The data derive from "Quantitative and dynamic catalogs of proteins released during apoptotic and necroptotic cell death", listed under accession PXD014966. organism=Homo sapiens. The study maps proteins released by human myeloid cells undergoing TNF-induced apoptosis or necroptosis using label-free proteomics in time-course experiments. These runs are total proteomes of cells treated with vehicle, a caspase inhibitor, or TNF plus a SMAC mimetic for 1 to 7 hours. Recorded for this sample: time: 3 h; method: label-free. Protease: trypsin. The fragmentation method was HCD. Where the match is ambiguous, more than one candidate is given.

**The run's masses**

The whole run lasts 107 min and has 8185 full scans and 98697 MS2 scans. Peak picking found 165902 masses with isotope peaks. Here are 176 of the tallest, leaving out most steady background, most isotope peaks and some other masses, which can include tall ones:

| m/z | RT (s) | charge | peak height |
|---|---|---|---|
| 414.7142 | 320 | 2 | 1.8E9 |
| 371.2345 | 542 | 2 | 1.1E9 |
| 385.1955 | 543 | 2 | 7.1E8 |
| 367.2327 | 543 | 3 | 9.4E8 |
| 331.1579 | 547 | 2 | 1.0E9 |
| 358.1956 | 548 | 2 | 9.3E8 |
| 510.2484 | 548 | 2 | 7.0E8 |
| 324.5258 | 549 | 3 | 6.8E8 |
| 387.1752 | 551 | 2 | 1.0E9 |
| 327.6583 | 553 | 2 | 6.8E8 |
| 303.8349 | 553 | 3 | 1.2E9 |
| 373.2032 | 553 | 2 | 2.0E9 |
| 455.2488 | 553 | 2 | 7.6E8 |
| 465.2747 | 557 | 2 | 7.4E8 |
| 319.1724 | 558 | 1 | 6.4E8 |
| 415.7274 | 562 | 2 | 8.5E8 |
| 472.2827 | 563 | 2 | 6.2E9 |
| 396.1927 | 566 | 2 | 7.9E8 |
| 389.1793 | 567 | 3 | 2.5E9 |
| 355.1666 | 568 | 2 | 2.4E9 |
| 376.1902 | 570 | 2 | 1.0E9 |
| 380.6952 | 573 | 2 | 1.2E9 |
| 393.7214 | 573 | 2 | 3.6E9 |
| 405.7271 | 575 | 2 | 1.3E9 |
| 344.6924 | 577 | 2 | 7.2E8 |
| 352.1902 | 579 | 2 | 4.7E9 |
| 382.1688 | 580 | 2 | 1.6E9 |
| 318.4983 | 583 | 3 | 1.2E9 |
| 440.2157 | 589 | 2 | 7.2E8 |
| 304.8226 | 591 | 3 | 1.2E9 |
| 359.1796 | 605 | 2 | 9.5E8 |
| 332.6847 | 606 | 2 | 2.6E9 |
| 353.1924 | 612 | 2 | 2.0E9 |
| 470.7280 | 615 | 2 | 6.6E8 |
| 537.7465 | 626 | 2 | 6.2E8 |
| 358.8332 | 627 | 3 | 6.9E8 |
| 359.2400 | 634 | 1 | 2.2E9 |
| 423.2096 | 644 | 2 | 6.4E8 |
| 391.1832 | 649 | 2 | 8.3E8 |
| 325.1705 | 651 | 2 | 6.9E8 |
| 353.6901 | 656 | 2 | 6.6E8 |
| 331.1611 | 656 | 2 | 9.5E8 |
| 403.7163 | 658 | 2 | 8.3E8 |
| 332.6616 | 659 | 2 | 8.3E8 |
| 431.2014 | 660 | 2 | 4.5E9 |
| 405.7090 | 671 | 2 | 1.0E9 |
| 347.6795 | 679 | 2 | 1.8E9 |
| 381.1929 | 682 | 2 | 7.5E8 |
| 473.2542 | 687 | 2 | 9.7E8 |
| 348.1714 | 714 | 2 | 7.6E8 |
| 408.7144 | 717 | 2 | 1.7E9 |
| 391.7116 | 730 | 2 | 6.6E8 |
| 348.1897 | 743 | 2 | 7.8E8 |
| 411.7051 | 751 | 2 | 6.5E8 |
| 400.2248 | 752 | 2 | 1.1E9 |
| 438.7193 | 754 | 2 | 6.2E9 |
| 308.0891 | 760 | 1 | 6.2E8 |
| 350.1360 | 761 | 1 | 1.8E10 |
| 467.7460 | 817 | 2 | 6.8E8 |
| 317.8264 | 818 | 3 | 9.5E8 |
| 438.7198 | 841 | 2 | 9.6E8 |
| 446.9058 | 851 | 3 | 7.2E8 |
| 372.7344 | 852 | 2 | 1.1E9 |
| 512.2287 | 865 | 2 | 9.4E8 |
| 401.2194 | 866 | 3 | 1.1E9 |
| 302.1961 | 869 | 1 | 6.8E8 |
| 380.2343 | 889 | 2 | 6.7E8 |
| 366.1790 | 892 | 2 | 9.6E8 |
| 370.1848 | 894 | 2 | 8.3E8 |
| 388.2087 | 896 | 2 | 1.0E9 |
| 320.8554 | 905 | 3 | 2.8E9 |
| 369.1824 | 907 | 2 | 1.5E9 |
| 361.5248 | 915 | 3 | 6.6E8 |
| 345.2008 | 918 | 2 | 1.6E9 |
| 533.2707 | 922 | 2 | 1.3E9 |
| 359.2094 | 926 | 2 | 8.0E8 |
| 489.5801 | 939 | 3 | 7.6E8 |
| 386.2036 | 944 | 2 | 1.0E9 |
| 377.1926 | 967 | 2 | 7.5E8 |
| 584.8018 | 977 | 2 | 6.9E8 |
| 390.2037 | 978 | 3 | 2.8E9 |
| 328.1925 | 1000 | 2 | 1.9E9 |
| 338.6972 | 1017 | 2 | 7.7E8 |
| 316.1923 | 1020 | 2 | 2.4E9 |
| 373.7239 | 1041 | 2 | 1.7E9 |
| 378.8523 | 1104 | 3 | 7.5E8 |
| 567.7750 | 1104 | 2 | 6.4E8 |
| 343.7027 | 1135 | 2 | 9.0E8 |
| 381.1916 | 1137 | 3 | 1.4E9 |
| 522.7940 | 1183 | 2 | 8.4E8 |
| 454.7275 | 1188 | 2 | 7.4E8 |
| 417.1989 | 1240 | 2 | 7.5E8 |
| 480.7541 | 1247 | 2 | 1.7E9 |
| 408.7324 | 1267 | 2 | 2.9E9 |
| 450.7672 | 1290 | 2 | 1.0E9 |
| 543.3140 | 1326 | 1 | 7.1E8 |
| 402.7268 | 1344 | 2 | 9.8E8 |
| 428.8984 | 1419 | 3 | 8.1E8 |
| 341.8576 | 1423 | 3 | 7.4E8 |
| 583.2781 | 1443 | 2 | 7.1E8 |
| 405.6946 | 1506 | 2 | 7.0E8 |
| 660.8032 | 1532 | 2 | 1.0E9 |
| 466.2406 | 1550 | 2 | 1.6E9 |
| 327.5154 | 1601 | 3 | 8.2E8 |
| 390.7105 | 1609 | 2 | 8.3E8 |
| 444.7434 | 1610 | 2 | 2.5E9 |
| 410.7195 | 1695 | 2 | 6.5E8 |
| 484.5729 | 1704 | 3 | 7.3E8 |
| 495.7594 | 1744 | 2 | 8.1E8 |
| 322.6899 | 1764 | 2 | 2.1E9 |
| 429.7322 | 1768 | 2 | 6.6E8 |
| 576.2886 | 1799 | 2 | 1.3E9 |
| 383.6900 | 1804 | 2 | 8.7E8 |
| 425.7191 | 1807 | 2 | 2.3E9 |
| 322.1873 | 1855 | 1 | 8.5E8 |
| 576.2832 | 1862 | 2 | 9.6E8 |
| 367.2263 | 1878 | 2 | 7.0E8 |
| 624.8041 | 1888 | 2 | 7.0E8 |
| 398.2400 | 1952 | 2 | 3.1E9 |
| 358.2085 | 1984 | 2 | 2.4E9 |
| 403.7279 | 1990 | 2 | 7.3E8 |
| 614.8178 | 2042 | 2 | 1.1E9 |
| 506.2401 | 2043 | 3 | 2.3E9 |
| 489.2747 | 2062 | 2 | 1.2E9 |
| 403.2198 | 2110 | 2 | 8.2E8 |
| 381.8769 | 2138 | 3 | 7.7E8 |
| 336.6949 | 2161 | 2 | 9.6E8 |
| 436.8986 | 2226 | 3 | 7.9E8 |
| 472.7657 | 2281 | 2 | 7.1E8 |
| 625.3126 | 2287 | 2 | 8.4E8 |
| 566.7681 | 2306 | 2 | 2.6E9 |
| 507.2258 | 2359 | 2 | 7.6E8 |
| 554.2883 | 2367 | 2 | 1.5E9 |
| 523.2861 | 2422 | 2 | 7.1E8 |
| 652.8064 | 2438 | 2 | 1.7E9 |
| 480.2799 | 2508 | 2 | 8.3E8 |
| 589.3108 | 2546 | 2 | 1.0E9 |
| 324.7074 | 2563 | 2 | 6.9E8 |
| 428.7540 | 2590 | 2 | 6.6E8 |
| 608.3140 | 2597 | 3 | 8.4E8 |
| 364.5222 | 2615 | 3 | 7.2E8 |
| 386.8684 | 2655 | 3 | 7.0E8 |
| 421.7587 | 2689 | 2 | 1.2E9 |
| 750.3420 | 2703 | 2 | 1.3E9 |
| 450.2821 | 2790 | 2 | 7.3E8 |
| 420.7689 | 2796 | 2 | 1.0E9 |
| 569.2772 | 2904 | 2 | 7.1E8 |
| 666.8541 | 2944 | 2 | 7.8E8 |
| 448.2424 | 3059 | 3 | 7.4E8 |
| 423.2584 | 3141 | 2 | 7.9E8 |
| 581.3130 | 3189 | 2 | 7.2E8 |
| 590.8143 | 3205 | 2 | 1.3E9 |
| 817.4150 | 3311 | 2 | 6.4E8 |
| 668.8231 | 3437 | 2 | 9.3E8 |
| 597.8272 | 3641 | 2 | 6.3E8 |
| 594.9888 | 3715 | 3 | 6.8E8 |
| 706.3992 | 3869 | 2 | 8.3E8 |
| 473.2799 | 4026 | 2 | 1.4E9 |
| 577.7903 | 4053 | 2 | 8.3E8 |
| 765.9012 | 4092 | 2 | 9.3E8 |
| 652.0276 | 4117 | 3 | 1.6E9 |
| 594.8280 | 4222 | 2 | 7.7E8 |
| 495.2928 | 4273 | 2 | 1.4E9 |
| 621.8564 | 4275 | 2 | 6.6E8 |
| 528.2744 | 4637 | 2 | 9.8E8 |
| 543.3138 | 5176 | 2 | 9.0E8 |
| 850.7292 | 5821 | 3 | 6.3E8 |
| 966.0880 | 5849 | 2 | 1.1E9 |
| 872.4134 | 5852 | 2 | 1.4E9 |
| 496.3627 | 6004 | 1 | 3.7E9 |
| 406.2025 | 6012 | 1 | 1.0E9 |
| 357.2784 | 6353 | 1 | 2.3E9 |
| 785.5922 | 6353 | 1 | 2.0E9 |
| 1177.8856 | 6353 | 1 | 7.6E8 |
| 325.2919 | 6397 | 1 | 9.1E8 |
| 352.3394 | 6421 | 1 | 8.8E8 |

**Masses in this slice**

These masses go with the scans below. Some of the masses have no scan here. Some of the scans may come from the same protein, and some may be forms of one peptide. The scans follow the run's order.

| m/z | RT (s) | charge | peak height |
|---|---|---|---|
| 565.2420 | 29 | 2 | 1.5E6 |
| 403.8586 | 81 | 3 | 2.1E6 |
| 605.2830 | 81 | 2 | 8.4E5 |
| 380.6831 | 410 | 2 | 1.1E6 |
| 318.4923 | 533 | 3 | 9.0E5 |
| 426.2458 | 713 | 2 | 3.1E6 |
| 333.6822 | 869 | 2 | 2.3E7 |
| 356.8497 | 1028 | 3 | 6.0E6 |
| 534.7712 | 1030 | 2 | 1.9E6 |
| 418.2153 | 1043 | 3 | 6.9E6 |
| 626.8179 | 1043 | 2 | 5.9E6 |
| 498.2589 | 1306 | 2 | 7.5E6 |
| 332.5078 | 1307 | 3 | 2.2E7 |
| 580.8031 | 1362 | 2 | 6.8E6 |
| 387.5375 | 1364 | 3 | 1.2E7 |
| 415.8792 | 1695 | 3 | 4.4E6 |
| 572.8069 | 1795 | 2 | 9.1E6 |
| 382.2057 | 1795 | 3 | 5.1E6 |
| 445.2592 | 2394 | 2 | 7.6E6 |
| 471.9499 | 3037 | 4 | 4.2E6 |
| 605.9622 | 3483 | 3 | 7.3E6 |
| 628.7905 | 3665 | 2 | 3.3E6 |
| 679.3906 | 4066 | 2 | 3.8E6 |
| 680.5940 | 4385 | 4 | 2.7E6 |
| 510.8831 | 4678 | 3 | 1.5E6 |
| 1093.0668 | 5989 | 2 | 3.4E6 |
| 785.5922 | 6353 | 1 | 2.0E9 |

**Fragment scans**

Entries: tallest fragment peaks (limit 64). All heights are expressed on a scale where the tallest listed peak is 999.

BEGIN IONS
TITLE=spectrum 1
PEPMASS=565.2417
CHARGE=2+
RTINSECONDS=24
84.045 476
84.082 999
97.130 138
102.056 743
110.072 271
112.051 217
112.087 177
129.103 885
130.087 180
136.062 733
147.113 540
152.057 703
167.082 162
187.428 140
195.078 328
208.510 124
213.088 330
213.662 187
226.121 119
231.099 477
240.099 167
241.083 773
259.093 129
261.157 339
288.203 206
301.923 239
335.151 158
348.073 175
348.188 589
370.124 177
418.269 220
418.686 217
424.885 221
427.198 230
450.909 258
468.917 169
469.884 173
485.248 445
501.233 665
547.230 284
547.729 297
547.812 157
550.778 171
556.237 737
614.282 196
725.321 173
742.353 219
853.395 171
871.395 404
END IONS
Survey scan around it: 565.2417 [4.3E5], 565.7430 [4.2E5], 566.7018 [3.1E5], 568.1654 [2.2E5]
Peptide call: EEEQEHSNK
Match confidence: near certain, 99%
Protein: Nucleolar GTP-binding protein 2 (GNL2, Q13823)
Peak annotations:
mz,ion
84.045,imm(E-H2O)
84.082,imm(K-NH3)
102.056,a1
110.072,imm(H)
129.103,y1-H2O
130.087,y1-NH3
147.113,y1
231.099,a2
241.083,b2-H2O
259.093,b2
261.157,y2
348.188,y3
370.124,b3-H2O
427.198,y7-H2O^2
485.248,y4
556.237,parent-H2O^2
614.282,y5
725.321,y6-NH3
742.353,y6
871.395,y7

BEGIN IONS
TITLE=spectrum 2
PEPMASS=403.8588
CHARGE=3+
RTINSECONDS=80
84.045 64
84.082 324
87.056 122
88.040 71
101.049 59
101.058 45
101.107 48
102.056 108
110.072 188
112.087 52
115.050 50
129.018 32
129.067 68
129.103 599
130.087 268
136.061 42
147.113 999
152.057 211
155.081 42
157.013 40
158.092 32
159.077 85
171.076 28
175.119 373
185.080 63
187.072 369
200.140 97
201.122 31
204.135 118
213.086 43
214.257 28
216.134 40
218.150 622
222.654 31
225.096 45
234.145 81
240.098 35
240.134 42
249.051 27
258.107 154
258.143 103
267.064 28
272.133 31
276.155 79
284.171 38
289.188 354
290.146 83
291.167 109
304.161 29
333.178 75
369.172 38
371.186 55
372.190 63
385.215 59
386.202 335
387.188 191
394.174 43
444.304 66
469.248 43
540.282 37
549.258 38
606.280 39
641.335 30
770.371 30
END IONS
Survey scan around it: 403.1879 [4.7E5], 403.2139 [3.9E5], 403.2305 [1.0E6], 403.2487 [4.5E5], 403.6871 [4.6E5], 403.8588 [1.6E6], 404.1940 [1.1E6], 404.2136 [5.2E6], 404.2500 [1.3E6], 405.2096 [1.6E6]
Peptide call: NTSHETAANHK
Match confidence: near certain, 99%
Protein: Dual E2 ubiquitin-conjugating enzyme/E3 ubiquitin-protein ligase BIRC6 (BIRC6, Q9NR09)
Peak annotations:
mz,ion
84.045,imm(E-H2O)
84.082,imm(K-NH3)
87.056,a1
101.107,imm(K)
102.056,imm(E)
110.072,imm(H)
129.103,y1-H2O
130.087,y1-NH3
147.113,y1
284.171,y2
469.248,y4
540.282,y5
641.335,y6
770.371,y7

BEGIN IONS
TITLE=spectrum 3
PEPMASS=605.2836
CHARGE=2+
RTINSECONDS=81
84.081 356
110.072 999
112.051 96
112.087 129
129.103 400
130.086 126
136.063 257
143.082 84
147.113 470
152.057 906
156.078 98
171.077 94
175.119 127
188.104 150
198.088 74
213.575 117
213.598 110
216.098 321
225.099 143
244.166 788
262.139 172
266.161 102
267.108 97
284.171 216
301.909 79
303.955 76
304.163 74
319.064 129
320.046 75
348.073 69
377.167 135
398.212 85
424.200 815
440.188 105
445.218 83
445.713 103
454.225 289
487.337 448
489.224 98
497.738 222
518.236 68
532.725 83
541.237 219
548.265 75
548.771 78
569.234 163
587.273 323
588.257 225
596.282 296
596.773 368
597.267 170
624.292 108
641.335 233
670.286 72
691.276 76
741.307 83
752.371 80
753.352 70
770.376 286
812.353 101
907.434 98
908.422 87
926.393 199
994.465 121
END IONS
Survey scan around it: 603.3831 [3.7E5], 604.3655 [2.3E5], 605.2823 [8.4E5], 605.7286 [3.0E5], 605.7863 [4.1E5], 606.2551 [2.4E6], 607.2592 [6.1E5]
Same neutral mass as scan 2, at another charge and at about the same time. Shared peaks include that scan's y1, y2, y6 and y7.
Peptide call: NTSHETAANHK
Match confidence: near certain, 99%
Protein: Dual E2 ubiquitin-conjugating enzyme/E3 ubiquitin-protein ligase BIRC6 (BIRC6, Q9NR09)
Peak annotations:
mz,ion
84.081,imm(K-NH3)
110.072,imm(H)
129.103,y1-H2O
130.086,y1-NH3
143.082,AA internal
147.113,y1
188.104,a2
198.088,b2-H2O
216.098,b2
225.099,SH internal
262.139,y5-NH3^2
266.161,y2-H2O
267.108,HE internal
284.171,y2
398.212,y3
440.188,b4
445.218,y8-H2O^2
445.713,y8-NH3^2
454.225,y8^2
489.224,y9-NH3^2
497.738,y9^2
541.237,a5
548.265,y10^2
548.771,y10^2 M+1
569.234,b5
596.282,parent-H2O^2
596.773,parent-NH3^2
641.335,y6
670.286,b6
741.307,b7
752.371,y7-H2O
753.352,y7-NH3
770.376,y7
812.353,b8
907.434,y8
926.393,b9
994.465,y9

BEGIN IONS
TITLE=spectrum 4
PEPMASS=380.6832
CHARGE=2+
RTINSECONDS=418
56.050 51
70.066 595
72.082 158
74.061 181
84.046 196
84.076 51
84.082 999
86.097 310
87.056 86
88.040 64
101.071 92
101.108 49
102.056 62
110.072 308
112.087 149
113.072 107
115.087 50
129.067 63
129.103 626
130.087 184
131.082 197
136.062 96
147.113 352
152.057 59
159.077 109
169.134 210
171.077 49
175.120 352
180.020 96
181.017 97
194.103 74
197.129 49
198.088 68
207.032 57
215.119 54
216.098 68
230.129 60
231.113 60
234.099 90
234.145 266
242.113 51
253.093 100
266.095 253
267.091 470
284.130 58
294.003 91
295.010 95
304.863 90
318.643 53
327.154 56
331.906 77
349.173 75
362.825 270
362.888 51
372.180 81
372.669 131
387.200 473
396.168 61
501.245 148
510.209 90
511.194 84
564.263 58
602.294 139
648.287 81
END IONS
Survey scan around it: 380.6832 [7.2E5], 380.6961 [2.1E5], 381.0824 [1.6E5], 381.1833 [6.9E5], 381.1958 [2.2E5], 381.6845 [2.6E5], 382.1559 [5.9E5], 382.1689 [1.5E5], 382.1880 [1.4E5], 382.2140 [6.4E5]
Peptide call: ASTNPDR
Match confidence: toss-up, 55%
Protein: Nucleolar GTP-binding protein 2 (GNL2, Q13823), if the peptide is right
Peak annotations:
mz,ion
70.066,imm(P)
74.061,imm(T)
87.056,imm(N)
88.040,imm(D)
112.087,imm(R-NH3)
131.082,a2
159.077,b2
175.120,y1
242.113,b3-H2O
387.200,y3
501.245,y4
602.294,y5

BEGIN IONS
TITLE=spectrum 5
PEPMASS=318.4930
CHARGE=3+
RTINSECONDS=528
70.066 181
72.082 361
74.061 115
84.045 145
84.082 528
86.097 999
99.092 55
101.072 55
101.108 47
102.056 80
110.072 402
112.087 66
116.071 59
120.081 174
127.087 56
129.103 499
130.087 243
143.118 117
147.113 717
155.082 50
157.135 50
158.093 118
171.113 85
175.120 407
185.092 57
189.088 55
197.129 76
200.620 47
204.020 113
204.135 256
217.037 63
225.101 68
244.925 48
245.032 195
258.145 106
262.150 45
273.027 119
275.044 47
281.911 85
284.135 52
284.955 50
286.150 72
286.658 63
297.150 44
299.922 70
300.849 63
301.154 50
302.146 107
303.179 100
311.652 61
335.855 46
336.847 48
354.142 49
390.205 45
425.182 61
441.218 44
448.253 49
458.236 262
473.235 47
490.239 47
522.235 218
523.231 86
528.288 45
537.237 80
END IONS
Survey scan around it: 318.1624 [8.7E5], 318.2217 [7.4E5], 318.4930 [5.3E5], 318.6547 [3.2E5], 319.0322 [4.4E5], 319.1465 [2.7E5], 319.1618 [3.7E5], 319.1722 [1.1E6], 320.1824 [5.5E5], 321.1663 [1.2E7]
Peptide call: none found

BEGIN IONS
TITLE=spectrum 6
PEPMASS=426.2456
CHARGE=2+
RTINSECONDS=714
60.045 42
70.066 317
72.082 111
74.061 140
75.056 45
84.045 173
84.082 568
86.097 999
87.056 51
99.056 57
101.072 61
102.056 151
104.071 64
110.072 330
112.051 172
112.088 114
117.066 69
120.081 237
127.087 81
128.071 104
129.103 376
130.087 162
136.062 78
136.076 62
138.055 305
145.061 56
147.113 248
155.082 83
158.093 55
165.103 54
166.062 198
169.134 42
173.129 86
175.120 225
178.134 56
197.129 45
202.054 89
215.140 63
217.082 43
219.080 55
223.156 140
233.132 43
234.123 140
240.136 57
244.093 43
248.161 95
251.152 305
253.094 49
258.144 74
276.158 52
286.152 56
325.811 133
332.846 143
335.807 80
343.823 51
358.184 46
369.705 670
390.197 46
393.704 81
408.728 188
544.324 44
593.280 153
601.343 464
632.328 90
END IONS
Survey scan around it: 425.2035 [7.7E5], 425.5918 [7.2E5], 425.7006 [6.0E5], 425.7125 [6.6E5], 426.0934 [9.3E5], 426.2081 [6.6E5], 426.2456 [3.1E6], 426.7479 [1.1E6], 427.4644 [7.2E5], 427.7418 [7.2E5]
Peptide call: LHGQLQR
Match confidence: very likely, 95%
Protein: Exportin-4 (XPO4, Q9C0E2)
Peak annotations:
mz,ion
84.045,imm(Q-NH3)
86.097,imm(L/I)
101.072,imm(Q)
110.072,imm(H)
112.088,imm(R-NH3)
158.093,y1-NH3
175.120,y1
223.156,a2
251.152,b2
286.152,y2-NH3
369.705,y6^2
544.324,y4
601.343,y5

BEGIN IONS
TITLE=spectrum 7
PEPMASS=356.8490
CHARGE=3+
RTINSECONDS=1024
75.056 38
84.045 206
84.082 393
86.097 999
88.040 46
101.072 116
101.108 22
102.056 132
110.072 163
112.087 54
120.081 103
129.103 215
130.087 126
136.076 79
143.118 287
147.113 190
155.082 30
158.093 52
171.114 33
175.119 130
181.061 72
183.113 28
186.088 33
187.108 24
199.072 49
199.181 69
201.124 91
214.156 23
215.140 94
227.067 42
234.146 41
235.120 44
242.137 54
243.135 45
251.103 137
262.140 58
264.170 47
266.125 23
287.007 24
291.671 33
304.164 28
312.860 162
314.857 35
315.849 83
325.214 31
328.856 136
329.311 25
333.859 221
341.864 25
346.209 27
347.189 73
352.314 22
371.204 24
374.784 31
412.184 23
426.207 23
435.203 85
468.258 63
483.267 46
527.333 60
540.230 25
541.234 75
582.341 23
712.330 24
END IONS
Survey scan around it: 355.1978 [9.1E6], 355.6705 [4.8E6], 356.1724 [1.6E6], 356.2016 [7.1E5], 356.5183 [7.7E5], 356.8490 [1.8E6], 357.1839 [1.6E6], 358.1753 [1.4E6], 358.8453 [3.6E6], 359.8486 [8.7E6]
Peptide call: EDLEVHQAK
Match confidence: near certain, 99%
Protein: Mitochondrial potassium channel (CCDC51, Q96ER9)
Peak annotations:
mz,ion
84.045,imm(E-H2O)
84.082,imm(K-NH3)
86.097,imm(L/I)
88.040,imm(D)
101.072,imm(Q)
101.108,imm(K)
102.056,a1
110.072,imm(H)
129.103,y1-H2O
130.087,y1-NH3
147.113,y1
201.124,y2-NH3
227.067,b2-H2O
242.137,y4^2
291.671,y5^2
346.209,y3
347.189,y6-H2O^2
483.267,y4
582.341,y5

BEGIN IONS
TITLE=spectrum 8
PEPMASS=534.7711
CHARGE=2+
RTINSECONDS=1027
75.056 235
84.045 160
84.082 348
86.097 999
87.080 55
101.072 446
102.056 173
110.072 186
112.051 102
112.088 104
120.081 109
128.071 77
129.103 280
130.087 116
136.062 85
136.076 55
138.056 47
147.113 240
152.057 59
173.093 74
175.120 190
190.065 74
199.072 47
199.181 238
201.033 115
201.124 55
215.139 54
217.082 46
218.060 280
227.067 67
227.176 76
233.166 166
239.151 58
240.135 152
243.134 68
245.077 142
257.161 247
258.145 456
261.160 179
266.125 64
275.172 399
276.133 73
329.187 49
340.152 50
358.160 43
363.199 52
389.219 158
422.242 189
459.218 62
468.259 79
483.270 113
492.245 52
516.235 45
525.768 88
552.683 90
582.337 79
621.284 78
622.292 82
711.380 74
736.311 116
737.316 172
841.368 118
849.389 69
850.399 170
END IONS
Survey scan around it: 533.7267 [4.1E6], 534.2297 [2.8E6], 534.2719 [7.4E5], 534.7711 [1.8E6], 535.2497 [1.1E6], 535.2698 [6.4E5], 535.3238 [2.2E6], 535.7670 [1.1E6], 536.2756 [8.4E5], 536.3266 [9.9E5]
The same neutral mass as scan 7, in a different charge state and at about the same time. The peaks in common include scan 7's y1, y4 and y5.
Peptide call: EDLEVHQAK
Match confidence: very likely, 95%
Protein: Mitochondrial potassium channel (CCDC51, Q96ER9)
Peak annotations:
mz,ion
84.045,imm(E-H2O)
84.082,imm(K-NH3)
86.097,imm(L/I)
101.072,imm(Q)
102.056,a1
110.072,imm(H)
129.103,y1-H2O
130.087,y1-NH3
147.113,y1
201.124,y2-NH3
217.082,a2
227.067,b2-H2O
245.077,b2
329.187,y3-NH3
340.152,b3-H2O
358.160,b3
483.270,y4
525.768,parent-H2O^2
582.337,y5
711.380,y6

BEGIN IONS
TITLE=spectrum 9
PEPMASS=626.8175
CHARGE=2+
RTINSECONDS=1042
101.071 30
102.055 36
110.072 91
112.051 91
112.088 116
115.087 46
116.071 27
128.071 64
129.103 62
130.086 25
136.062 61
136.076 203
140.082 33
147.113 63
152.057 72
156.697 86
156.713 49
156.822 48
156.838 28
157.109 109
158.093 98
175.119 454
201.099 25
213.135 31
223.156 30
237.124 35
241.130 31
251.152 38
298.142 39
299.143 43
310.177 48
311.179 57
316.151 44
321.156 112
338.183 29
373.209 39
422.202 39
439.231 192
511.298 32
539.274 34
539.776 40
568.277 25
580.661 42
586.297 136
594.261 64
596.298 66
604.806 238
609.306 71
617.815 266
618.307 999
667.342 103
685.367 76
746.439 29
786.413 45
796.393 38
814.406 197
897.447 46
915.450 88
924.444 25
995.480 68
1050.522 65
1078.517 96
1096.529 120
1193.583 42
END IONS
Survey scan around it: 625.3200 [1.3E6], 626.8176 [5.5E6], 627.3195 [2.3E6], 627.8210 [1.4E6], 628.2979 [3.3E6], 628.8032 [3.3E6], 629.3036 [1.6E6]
Peptide call: RTAQEVETYR
Match confidence: near certain, 99%
Protein: Probable ATP-dependent RNA helicase DDX5 (DDX5, P17844)
Peak annotations:
mz,ion
101.071,imm(Q)
102.055,imm(E)
112.088,imm(R-NH3)
136.076,imm(Y)
157.109,y1-H2O
158.093,y1-NH3
175.119,y1
241.130,b2-NH3
321.156,y2-NH3
338.183,y2
422.202,y3-NH3
439.231,y3
568.277,y4
586.297,b5
617.815,parent-H2O^2
618.307,parent-NH3^2
667.342,y5
685.367,b6
786.413,a7
796.393,y6
814.406,b7
897.447,b8-H2O
915.450,b8
924.444,y7
995.480,y8
1050.522,a9
1078.517,b9
1096.529,y9

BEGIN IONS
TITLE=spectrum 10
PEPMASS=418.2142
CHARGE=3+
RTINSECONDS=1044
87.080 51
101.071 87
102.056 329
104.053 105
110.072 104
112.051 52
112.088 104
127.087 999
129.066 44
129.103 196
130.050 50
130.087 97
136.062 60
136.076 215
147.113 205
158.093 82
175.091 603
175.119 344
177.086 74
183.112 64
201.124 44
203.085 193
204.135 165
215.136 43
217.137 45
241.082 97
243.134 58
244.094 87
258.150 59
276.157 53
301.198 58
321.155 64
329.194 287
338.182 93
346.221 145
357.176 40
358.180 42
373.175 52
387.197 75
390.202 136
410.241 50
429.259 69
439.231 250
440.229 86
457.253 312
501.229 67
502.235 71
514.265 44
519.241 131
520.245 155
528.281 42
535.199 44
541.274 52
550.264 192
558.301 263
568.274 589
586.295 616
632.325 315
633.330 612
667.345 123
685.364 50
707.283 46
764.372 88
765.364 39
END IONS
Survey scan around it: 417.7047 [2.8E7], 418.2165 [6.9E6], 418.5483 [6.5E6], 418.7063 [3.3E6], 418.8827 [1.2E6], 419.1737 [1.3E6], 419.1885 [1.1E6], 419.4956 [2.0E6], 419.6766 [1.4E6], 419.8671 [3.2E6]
Same neutral mass as scan 9, in a different charge state and at about the same time. Shared peaks include scan 9's b5, b6, y1, y2, y3, y4 and y5.
Peptide call: RTAQEVETYR
Match confidence: near certain, 99%
Protein: Probable ATP-dependent RNA helicase DDX5 (DDX5, P17844)
Peak annotations:
mz,ion
101.071,imm(Q)
102.056,imm(E)
112.088,imm(R-NH3)
136.076,imm(Y)
158.093,y1-NH3
175.119,y1
301.198,a3
321.155,y2-NH3
329.194,b3
338.182,y2
357.176,QEV internal
429.259,a4
439.231,y3
440.229,b4-NH3
457.253,b4
550.264,y4-H2O
558.301,a5
568.274,y4
586.295,b5
667.345,y5
685.364,b6

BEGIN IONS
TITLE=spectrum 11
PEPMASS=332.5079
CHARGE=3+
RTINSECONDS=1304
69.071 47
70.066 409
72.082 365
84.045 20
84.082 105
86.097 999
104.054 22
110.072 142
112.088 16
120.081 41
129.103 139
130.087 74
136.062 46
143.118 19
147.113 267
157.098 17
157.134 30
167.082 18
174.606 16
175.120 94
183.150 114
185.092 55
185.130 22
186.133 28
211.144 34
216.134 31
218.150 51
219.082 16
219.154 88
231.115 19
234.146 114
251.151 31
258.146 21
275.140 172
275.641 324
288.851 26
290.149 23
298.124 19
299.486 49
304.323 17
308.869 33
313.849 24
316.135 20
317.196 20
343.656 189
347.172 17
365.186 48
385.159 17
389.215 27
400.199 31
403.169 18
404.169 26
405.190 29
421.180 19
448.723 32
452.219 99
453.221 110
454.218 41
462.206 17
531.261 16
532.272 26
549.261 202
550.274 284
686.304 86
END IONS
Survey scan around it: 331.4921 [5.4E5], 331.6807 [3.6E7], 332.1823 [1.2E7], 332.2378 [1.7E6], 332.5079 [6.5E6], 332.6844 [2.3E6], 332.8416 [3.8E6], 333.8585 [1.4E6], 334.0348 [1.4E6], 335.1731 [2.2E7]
Peptide call: VPLHC[Carbamidomethyl]VDR
Match confidence: near certain, 99%
Protein: Nucleoporin Nup43 (NUP43, Q8NFH3)
Peak annotations:
mz,ion
70.066,imm(P)
72.082,imm(V)
86.097,imm(L/I)
110.072,imm(H)
112.088,imm(R-NH3)
175.120,y1
183.150,PL-CO internal
211.144,PL internal
251.151,LH internal
290.149,y2
299.486,y7^3
343.656,y5^2
389.215,y3
400.199,y6^2
448.723,y7^2
686.304,y5

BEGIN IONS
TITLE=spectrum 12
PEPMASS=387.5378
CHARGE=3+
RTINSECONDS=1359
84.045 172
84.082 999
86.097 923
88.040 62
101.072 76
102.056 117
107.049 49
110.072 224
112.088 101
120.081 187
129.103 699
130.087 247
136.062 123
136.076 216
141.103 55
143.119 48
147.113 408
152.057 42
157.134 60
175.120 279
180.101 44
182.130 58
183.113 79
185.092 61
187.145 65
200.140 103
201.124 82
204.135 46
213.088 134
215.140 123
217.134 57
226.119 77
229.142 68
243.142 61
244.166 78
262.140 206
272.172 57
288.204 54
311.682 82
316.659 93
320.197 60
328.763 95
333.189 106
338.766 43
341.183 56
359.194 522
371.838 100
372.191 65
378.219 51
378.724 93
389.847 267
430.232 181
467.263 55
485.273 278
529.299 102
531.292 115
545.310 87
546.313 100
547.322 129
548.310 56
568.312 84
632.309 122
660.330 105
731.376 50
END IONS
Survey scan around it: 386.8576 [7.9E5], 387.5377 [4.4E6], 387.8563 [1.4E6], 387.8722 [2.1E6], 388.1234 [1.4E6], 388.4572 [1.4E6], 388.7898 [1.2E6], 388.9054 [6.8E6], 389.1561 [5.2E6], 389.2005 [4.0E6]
Peptide call: KNEIM[Oxidation]VAPDK
Match confidence: near certain, 99%
Protein: Dynein light chain roadblock-type 1 (DYNLRB1, Q9NP97)
Peak annotations:
mz,ion
84.045,imm(E-H2O)
84.082,imm(K-NH3)
86.097,imm(L/I)
88.040,imm(D)
102.056,imm(E)
129.103,y1-H2O
130.087,y1-NH3
147.113,y1
180.101,y3^2
226.119,b2-NH3
262.140,y2
316.659,b5^2
341.183,y3-H2O
359.194,y3
372.191,b3
430.232,y4
467.263,b4-H2O
485.273,b4
529.299,y5
568.312,b5-CH4SO
632.309,b5
731.376,b6

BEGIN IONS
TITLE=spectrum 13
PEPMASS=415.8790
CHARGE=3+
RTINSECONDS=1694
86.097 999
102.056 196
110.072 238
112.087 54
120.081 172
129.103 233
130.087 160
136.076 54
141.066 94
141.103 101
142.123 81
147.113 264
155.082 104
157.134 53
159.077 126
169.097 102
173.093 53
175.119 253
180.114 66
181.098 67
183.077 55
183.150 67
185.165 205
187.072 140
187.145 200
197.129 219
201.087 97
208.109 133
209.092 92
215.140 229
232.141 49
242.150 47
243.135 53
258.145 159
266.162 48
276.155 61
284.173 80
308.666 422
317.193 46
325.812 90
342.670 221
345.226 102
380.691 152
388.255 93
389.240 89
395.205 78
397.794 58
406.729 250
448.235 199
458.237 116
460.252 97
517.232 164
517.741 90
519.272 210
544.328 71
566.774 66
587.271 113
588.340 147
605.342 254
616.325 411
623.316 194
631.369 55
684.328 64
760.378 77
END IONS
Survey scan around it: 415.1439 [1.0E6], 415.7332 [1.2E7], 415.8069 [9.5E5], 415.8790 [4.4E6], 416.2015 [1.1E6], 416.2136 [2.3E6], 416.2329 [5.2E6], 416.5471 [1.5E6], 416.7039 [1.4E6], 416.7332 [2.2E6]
Peptide call: IVGSEHYDVAR
Match confidence: very likely, 95%
Protein: ATP synthase F(1) complex subunit beta, mitochondrial (ATP5F1B, P06576)
Peak annotations:
mz,ion
86.097,imm(L/I)
102.056,imm(E)
110.072,imm(H)
112.087,imm(R-NH3)
136.076,imm(Y)
175.119,y1
185.165,a2
345.226,y3
380.691,y6^2
460.252,y4
566.774,y10^2
623.316,b6
760.378,y6

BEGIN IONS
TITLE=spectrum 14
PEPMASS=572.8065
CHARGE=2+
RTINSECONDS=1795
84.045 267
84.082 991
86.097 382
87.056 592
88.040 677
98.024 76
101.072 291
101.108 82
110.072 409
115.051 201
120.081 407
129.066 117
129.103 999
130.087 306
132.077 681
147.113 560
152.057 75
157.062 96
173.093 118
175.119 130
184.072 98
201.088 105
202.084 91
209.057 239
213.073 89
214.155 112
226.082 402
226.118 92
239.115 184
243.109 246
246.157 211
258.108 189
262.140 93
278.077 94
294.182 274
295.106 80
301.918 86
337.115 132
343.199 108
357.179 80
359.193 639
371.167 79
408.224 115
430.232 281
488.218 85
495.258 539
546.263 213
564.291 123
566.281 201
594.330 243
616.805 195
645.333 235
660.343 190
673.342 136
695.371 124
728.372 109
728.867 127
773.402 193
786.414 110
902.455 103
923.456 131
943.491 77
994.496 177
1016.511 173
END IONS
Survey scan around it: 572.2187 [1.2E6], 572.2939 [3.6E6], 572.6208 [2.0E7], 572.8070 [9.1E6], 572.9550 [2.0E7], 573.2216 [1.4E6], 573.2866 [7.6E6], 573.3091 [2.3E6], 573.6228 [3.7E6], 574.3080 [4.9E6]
Against scan 12, the neutral mass is about 15.99 Da lighter. The peaks in common include that scan's y1, y2, y3 and y4.
Peptide call: KNEIMVAPDK
Match confidence: near certain, 99%
Protein: Dynein light chain roadblock-type 1 (DYNLRB1, Q9NP97)
Peak annotations:
mz,ion
84.045,imm(E-H2O)
84.082,imm(K-NH3)
86.097,imm(L/I)
87.056,imm(N)
88.040,imm(D)
101.108,a1
129.103,y1-H2O
130.087,y1-NH3
147.113,y1
226.118,b2-NH3
262.140,y2
357.179,NEI internal
359.193,y3
430.232,y4
488.218,NEIM internal
564.291,parent-NH3^2
660.343,y6
786.414,b7
902.455,y8
1016.511,y9
Likely co-fragmented peptide: NQQITHANNTVSNFK (3+), giving b2 243.109, y2 294.182, b3 371.167, y3 408.224, y4 495.258, y5 594.330, y6 695.371, y8 923.456, y9 994.496

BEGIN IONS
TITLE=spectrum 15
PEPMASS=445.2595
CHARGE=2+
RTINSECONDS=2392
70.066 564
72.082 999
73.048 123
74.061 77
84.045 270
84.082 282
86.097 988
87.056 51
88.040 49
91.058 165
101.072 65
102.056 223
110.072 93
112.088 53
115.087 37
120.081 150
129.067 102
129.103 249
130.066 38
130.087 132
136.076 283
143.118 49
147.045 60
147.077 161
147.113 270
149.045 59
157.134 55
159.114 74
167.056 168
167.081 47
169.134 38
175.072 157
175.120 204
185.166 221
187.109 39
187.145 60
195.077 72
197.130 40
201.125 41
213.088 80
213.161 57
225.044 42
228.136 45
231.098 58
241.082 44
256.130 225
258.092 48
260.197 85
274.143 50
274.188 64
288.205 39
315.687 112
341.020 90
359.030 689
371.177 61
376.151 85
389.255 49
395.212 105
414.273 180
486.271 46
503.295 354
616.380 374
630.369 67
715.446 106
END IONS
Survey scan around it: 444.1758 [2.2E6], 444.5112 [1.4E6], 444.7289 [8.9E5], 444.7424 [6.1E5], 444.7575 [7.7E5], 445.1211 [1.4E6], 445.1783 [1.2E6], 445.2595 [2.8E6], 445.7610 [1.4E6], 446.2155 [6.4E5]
Peptide call: SSVINTLR
Match confidence: near certain, 99%
Protein: Nucleolar GTP-binding protein 2 (GNL2, Q13823)
Peak annotations:
mz,ion
72.082,imm(V)
74.061,imm(T)
86.097,imm(L/I)
87.056,imm(N)
112.088,imm(R-NH3)
147.077,a2
175.072,b2
175.120,y1
256.130,b3-H2O
274.143,b3
288.205,y2
389.255,y3
486.271,y4-NH3
503.295,y4
616.380,y5
715.446,y6

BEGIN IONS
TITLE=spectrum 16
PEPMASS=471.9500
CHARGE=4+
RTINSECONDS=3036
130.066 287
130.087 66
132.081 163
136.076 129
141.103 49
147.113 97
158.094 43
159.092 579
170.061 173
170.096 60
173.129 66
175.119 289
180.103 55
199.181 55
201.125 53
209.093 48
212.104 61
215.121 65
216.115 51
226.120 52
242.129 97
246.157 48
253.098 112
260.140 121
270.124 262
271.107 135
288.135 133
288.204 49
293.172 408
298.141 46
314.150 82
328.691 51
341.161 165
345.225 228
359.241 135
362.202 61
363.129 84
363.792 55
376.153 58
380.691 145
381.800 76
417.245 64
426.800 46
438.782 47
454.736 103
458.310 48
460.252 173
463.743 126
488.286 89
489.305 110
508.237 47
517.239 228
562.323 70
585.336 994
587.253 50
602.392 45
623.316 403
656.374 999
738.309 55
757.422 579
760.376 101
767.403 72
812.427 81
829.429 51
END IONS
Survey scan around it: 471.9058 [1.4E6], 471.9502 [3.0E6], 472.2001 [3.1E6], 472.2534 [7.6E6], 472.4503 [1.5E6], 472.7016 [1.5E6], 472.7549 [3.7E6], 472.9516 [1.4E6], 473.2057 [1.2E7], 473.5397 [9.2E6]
Peptide call: none found

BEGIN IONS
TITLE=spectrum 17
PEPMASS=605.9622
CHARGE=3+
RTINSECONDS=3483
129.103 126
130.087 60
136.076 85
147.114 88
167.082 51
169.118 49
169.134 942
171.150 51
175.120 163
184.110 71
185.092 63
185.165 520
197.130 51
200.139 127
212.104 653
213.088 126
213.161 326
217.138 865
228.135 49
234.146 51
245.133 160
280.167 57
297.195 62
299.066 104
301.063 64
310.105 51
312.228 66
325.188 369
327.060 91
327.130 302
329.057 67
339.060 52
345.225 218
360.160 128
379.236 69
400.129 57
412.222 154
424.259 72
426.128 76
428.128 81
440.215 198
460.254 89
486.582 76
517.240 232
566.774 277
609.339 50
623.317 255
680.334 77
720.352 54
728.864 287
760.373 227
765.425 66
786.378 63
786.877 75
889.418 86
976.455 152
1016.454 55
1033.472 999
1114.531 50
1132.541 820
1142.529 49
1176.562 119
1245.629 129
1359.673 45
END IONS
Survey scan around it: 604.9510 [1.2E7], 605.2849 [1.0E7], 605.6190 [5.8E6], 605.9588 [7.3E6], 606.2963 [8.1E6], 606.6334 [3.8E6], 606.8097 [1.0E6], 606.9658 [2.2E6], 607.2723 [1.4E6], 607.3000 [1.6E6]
Compared with scan 13, this peptide measures about 570.25 Da heavier. Shared peaks include that scan's y1, y3, y4, y6 and y10^2.
Peptide call: IMDPNIVGSEHYDVAR
Match confidence: near certain, 99%
Protein: ATP synthase F(1) complex subunit beta, mitochondrial (ATP5F1B, P06576)
Peak annotations:
mz,ion
136.076,imm(Y)
175.120,y1
184.110,PN-CO internal
185.092,DP-CO internal
185.165,IV-CO internal
200.139,NI-CO internal
212.104,PN internal
213.088,DP internal
213.161,IV internal
217.138,a2
228.135,NI internal
245.133,b2
325.188,PNI internal
327.130,DPN internal
345.225,y3
360.160,b3
424.259,PNIV internal
440.215,DPNI internal
460.254,y4
517.240,y9^2
566.774,y10^2
623.317,y5
680.334,y12^2
720.352,y13-NH3^2
728.864,y13^2
760.373,y6
786.378,y14^2
786.877,y14^2 M+1
889.418,y7
976.455,y8
1016.454,y9-NH3
1033.472,y9
1114.531,y10-H2O
1132.541,y10
1245.629,y11
1359.673,y12

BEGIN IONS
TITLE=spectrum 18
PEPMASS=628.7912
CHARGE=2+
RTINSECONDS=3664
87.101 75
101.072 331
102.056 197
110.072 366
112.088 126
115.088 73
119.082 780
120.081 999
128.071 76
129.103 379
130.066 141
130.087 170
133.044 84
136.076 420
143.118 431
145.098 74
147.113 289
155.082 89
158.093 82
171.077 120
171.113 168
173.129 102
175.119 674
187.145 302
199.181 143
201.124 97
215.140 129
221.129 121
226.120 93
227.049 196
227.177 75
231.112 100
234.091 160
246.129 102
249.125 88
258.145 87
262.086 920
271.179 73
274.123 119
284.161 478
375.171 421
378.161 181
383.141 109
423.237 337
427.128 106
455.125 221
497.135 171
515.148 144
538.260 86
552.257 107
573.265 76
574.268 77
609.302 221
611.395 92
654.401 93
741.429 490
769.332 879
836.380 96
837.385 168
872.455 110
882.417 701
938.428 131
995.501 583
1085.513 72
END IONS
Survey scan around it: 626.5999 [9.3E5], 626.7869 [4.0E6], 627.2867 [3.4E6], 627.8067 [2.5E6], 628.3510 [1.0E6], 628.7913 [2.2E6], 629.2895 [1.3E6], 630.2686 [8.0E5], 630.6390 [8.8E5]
Peptide call: TC[Carbamidomethyl]LIC[Carbamidomethyl]ADTFR
Match confidence: near certain, 99%
Protein: Signal recognition particle subunit SRP54 (SRP54, P61011)
Peak annotations:
mz,ion
112.088,imm(R-NH3)
120.081,imm(F)
133.044,imm(C(cam))
158.093,y1-NH3
175.119,y1
234.091,a2
262.086,b2
375.171,b3
423.237,y3
538.260,y4
609.302,y5
769.332,y6
882.417,y7
995.501,y8

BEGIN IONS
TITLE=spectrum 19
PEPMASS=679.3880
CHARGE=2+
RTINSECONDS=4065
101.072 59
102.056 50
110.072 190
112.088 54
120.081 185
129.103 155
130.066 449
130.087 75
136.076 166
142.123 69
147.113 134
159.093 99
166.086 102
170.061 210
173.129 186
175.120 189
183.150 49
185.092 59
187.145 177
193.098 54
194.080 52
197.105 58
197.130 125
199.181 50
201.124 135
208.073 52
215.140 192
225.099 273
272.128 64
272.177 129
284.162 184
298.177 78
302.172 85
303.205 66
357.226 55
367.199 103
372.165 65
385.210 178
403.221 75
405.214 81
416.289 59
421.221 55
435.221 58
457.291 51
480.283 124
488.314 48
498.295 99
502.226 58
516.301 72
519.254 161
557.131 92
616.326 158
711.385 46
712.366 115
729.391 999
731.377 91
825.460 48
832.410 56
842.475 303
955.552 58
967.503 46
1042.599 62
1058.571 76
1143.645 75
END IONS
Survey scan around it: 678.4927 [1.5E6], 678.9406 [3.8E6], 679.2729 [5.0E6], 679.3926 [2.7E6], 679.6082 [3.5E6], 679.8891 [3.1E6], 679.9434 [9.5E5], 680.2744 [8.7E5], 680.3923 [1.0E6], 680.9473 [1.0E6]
Peptide call: ITTSLLPINNGSK
Match confidence: near certain, 99%
Protein: Sorting nexin-1 (SNX1, Q13596)
Peak annotations:
mz,ion
129.103,y1-H2O
130.087,y1-NH3
147.113,y1
173.129,SL-CO internal
187.145,a2
197.130,b2-H2O
201.124,SL internal
215.140,b2
284.162,TSL-H2O internal
298.177,b3-H2O
302.172,TSL internal
385.210,b4-H2O
403.221,b4
405.214,y4
498.295,b5-H2O
502.226,y5-NH3
516.301,b5
519.254,y5
711.385,y7-H2O
712.366,y7-NH3
729.391,y7
842.475,y8
955.552,y9
1042.599,y10
1143.645,y11

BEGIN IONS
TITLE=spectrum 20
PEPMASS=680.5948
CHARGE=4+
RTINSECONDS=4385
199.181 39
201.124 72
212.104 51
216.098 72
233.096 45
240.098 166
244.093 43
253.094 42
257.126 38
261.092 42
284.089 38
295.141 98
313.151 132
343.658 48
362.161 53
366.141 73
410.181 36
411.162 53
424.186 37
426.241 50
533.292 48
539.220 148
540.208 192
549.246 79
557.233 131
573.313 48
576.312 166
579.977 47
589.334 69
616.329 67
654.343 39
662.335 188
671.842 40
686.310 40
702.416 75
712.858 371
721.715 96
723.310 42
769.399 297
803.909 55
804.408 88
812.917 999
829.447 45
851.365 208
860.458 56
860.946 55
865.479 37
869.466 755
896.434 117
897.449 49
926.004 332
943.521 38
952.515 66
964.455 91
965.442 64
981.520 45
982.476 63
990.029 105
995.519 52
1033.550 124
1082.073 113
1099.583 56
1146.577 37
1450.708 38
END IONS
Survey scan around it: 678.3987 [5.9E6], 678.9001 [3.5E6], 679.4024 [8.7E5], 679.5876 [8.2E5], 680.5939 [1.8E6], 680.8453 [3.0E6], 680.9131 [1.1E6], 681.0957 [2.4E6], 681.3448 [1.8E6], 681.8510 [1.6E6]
Peptide call: QQGNEPSQILSLTGDRVPLHC[Carbamidomethyl]VDR
Match confidence: near certain, 99%
Protein: Nucleoporin Nup43 (NUP43, Q8NFH3)
Peak annotations:
mz,ion
201.124,LS internal
216.098,SQ internal
240.098,b2-NH3
244.093,NE internal
257.126,b2
295.141,PSQ-H2O internal
313.151,PSQ internal
343.658,y5^2
410.181,b4-H2O
411.162,b4-NH3
539.220,b5-H2O
540.208,b5-NH3
549.246,y4
557.233,b5
576.312,y9^2
579.977,y15^3
662.335,y11^2
686.310,y5
712.858,y12^2
721.715,y19^3
723.310,b7-H2O
769.399,y13^2
803.909,y14-H2O^2
804.408,y14-NH3^2
812.917,y14^2
851.365,b8-H2O
860.458,y15-H2O^2
860.946,y15-NH3^2
869.466,y15^2
896.434,y7
926.004,y16^2
964.455,b9-H2O
965.442,b9-NH3
981.520,y17-NH3^2
982.476,b9
990.029,y17^2
995.519,y8
1033.550,y18^2
1082.073,y19^2

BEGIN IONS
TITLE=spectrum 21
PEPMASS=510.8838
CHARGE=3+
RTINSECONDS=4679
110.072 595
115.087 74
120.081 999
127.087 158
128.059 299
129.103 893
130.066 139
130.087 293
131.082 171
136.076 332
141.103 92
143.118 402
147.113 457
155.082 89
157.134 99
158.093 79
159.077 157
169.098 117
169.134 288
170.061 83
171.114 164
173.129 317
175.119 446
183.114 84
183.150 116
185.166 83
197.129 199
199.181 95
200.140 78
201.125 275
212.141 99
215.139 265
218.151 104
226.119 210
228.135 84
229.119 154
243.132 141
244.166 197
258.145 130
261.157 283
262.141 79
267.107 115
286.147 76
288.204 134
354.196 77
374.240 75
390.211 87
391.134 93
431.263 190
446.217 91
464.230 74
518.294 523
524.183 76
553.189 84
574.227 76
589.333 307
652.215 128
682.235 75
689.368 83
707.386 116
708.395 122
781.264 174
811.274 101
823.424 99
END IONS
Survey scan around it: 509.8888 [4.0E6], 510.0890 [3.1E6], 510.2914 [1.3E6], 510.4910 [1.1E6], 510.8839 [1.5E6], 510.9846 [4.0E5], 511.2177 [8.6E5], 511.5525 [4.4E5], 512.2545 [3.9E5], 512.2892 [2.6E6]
Peptide call: SAIDLEEMASGLNK + an iron(III) ion in place of three protons (+52.911 Da) (site open)
Match confidence: very likely, 90%
Protein: Signal recognition particle subunit SRP54 (SRP54, P61011)
Peak annotations:
mz,ion
129.103,y1-H2O
130.087,y1-NH3
131.082,y2^2
147.113,y1
159.077,b2
244.166,a3
258.145,SGL internal
261.157,y2
374.240,y3
431.263,y4
518.294,y5
553.189,b5
589.333,y6
682.235,b6
811.274,b7

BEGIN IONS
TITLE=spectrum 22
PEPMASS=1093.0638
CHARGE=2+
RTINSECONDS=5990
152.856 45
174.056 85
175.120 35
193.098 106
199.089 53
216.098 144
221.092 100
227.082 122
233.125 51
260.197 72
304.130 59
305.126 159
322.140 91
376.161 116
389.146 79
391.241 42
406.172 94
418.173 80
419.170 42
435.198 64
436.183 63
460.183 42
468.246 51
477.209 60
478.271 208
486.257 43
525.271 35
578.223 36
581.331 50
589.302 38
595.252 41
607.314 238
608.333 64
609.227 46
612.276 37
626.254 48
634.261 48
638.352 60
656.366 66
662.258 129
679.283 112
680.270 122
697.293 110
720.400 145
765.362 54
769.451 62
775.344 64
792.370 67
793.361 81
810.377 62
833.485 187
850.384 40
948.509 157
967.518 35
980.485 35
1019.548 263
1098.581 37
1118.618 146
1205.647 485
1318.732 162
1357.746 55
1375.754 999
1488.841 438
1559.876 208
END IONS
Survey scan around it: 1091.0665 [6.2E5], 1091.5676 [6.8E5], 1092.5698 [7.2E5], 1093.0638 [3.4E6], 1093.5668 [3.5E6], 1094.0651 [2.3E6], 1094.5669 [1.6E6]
Peptide call: GYTNW[Trp->Kynurenin]AIGLSVADLIESMLK
Match confidence: very likely, 90%
Protein: L-lactate dehydrogenase B chain (LDHB, P07195)
Peak annotations:
mz,ion
193.098,a2
216.098,TN internal
221.092,b2
260.197,y2
304.130,b3-H2O
305.126,NW[Trp->Kynurenin] internal
322.140,b3
376.161,NW[Trp->Kynurenin]A internal
391.241,y3
406.172,TNW[Trp->Kynurenin] internal
418.173,b4-H2O
436.183,b4
477.209,TNW[Trp->Kynurenin]A internal
478.271,y4
589.302,y5-H2O
607.314,y5
609.227,b5-NH3
626.254,b5
679.283,b6-H2O
680.270,b6-NH3
697.293,b6
720.400,y6
792.370,b7-H2O
793.361,b7-NH3
810.377,b7
833.485,y7
948.509,y8
980.485,b9
1019.548,y9
1118.618,y10
1205.647,y11
1318.732,y12
1357.746,y13-H2O
1375.754,y13
1488.841,y14
1559.876,y15

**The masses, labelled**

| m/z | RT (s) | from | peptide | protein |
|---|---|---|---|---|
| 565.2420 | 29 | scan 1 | EEEQEHSNK | GNL2 |
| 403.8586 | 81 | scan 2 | NTSHETAANHK | BIRC6 |
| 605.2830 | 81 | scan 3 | NTSHETAANHK | BIRC6 |
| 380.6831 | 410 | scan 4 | ASTNPDR (uncertain) | GNL2, if the peptide is right |
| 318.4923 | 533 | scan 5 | unknown | - |
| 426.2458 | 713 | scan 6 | LHGQLQR | XPO4 |
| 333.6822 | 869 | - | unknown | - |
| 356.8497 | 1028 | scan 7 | EDLEVHQAK | CCDC51 |
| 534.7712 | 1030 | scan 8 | EDLEVHQAK | CCDC51 |
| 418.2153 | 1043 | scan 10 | RTAQEVETYR | DDX5 |
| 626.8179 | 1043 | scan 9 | RTAQEVETYR | DDX5 |
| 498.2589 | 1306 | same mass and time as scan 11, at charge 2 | VPLHC[Carbamidomethyl]VDR | NUP43 |
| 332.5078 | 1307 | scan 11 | VPLHC[Carbamidomethyl]VDR | NUP43 |
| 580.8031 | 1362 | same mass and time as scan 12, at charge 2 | KNEIM[Oxidation]VAPDK | DYNLRB1 |
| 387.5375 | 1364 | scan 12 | KNEIM[Oxidation]VAPDK | DYNLRB1 |
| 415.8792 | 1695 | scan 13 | IVGSEHYDVAR | ATP5F1B |
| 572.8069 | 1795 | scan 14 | KNEIMVAPDK | DYNLRB1 |
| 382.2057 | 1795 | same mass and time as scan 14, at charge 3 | KNEIMVAPDK | DYNLRB1 |
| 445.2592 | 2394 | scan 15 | SSVINTLR | GNL2 |
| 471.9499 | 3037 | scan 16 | unknown | - |
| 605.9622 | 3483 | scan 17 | IMDPNIVGSEHYDVAR | ATP5F1B |
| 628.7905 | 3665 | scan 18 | TC[Carbamidomethyl]LIC[Carbamidomethyl]ADTFR | SRP54 |
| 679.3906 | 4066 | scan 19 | ITTSLLPINNGSK | SNX1 |
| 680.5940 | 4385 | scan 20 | QQGNEPSQILSLTGDRVPLHC[Carbamidomethyl]VDR | NUP43 |
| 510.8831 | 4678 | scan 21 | SAIDLEEMASGLNK with an iron(III) ion in place of three protons (+52.911 Da); the site is not settled | SRP54 |
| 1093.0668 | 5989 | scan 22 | GYTNW[Trp->Kynurenin]AIGLSVADLIESMLK | LDHB |
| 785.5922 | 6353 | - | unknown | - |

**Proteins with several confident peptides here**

- Scans 1 and 15: 2 peptides of Nucleolar GTP-binding protein 2 (GNL2, Q13823). These scans cover residues 324-331 and 664-672 of its 731 residues. Scan 4 may belong here too.
- Scans 11 and 20: 2 peptides of Nucleoporin Nup43 (NUP43, Q8NFH3). These scans cover residues 202-225 of its 380 residues.
- Scans 13 and 17: 2 peptides of ATP synthase F(1) complex subunit beta, mitochondrial (ATP5F1B, P06576). These scans cover residues 407-422 of its 529 residues.
- Scans 18 and 21: 2 peptides of Signal recognition particle subunit SRP54 (SRP54, P61011). These scans cover residues 58-71 and 132-141 of its 504 residues.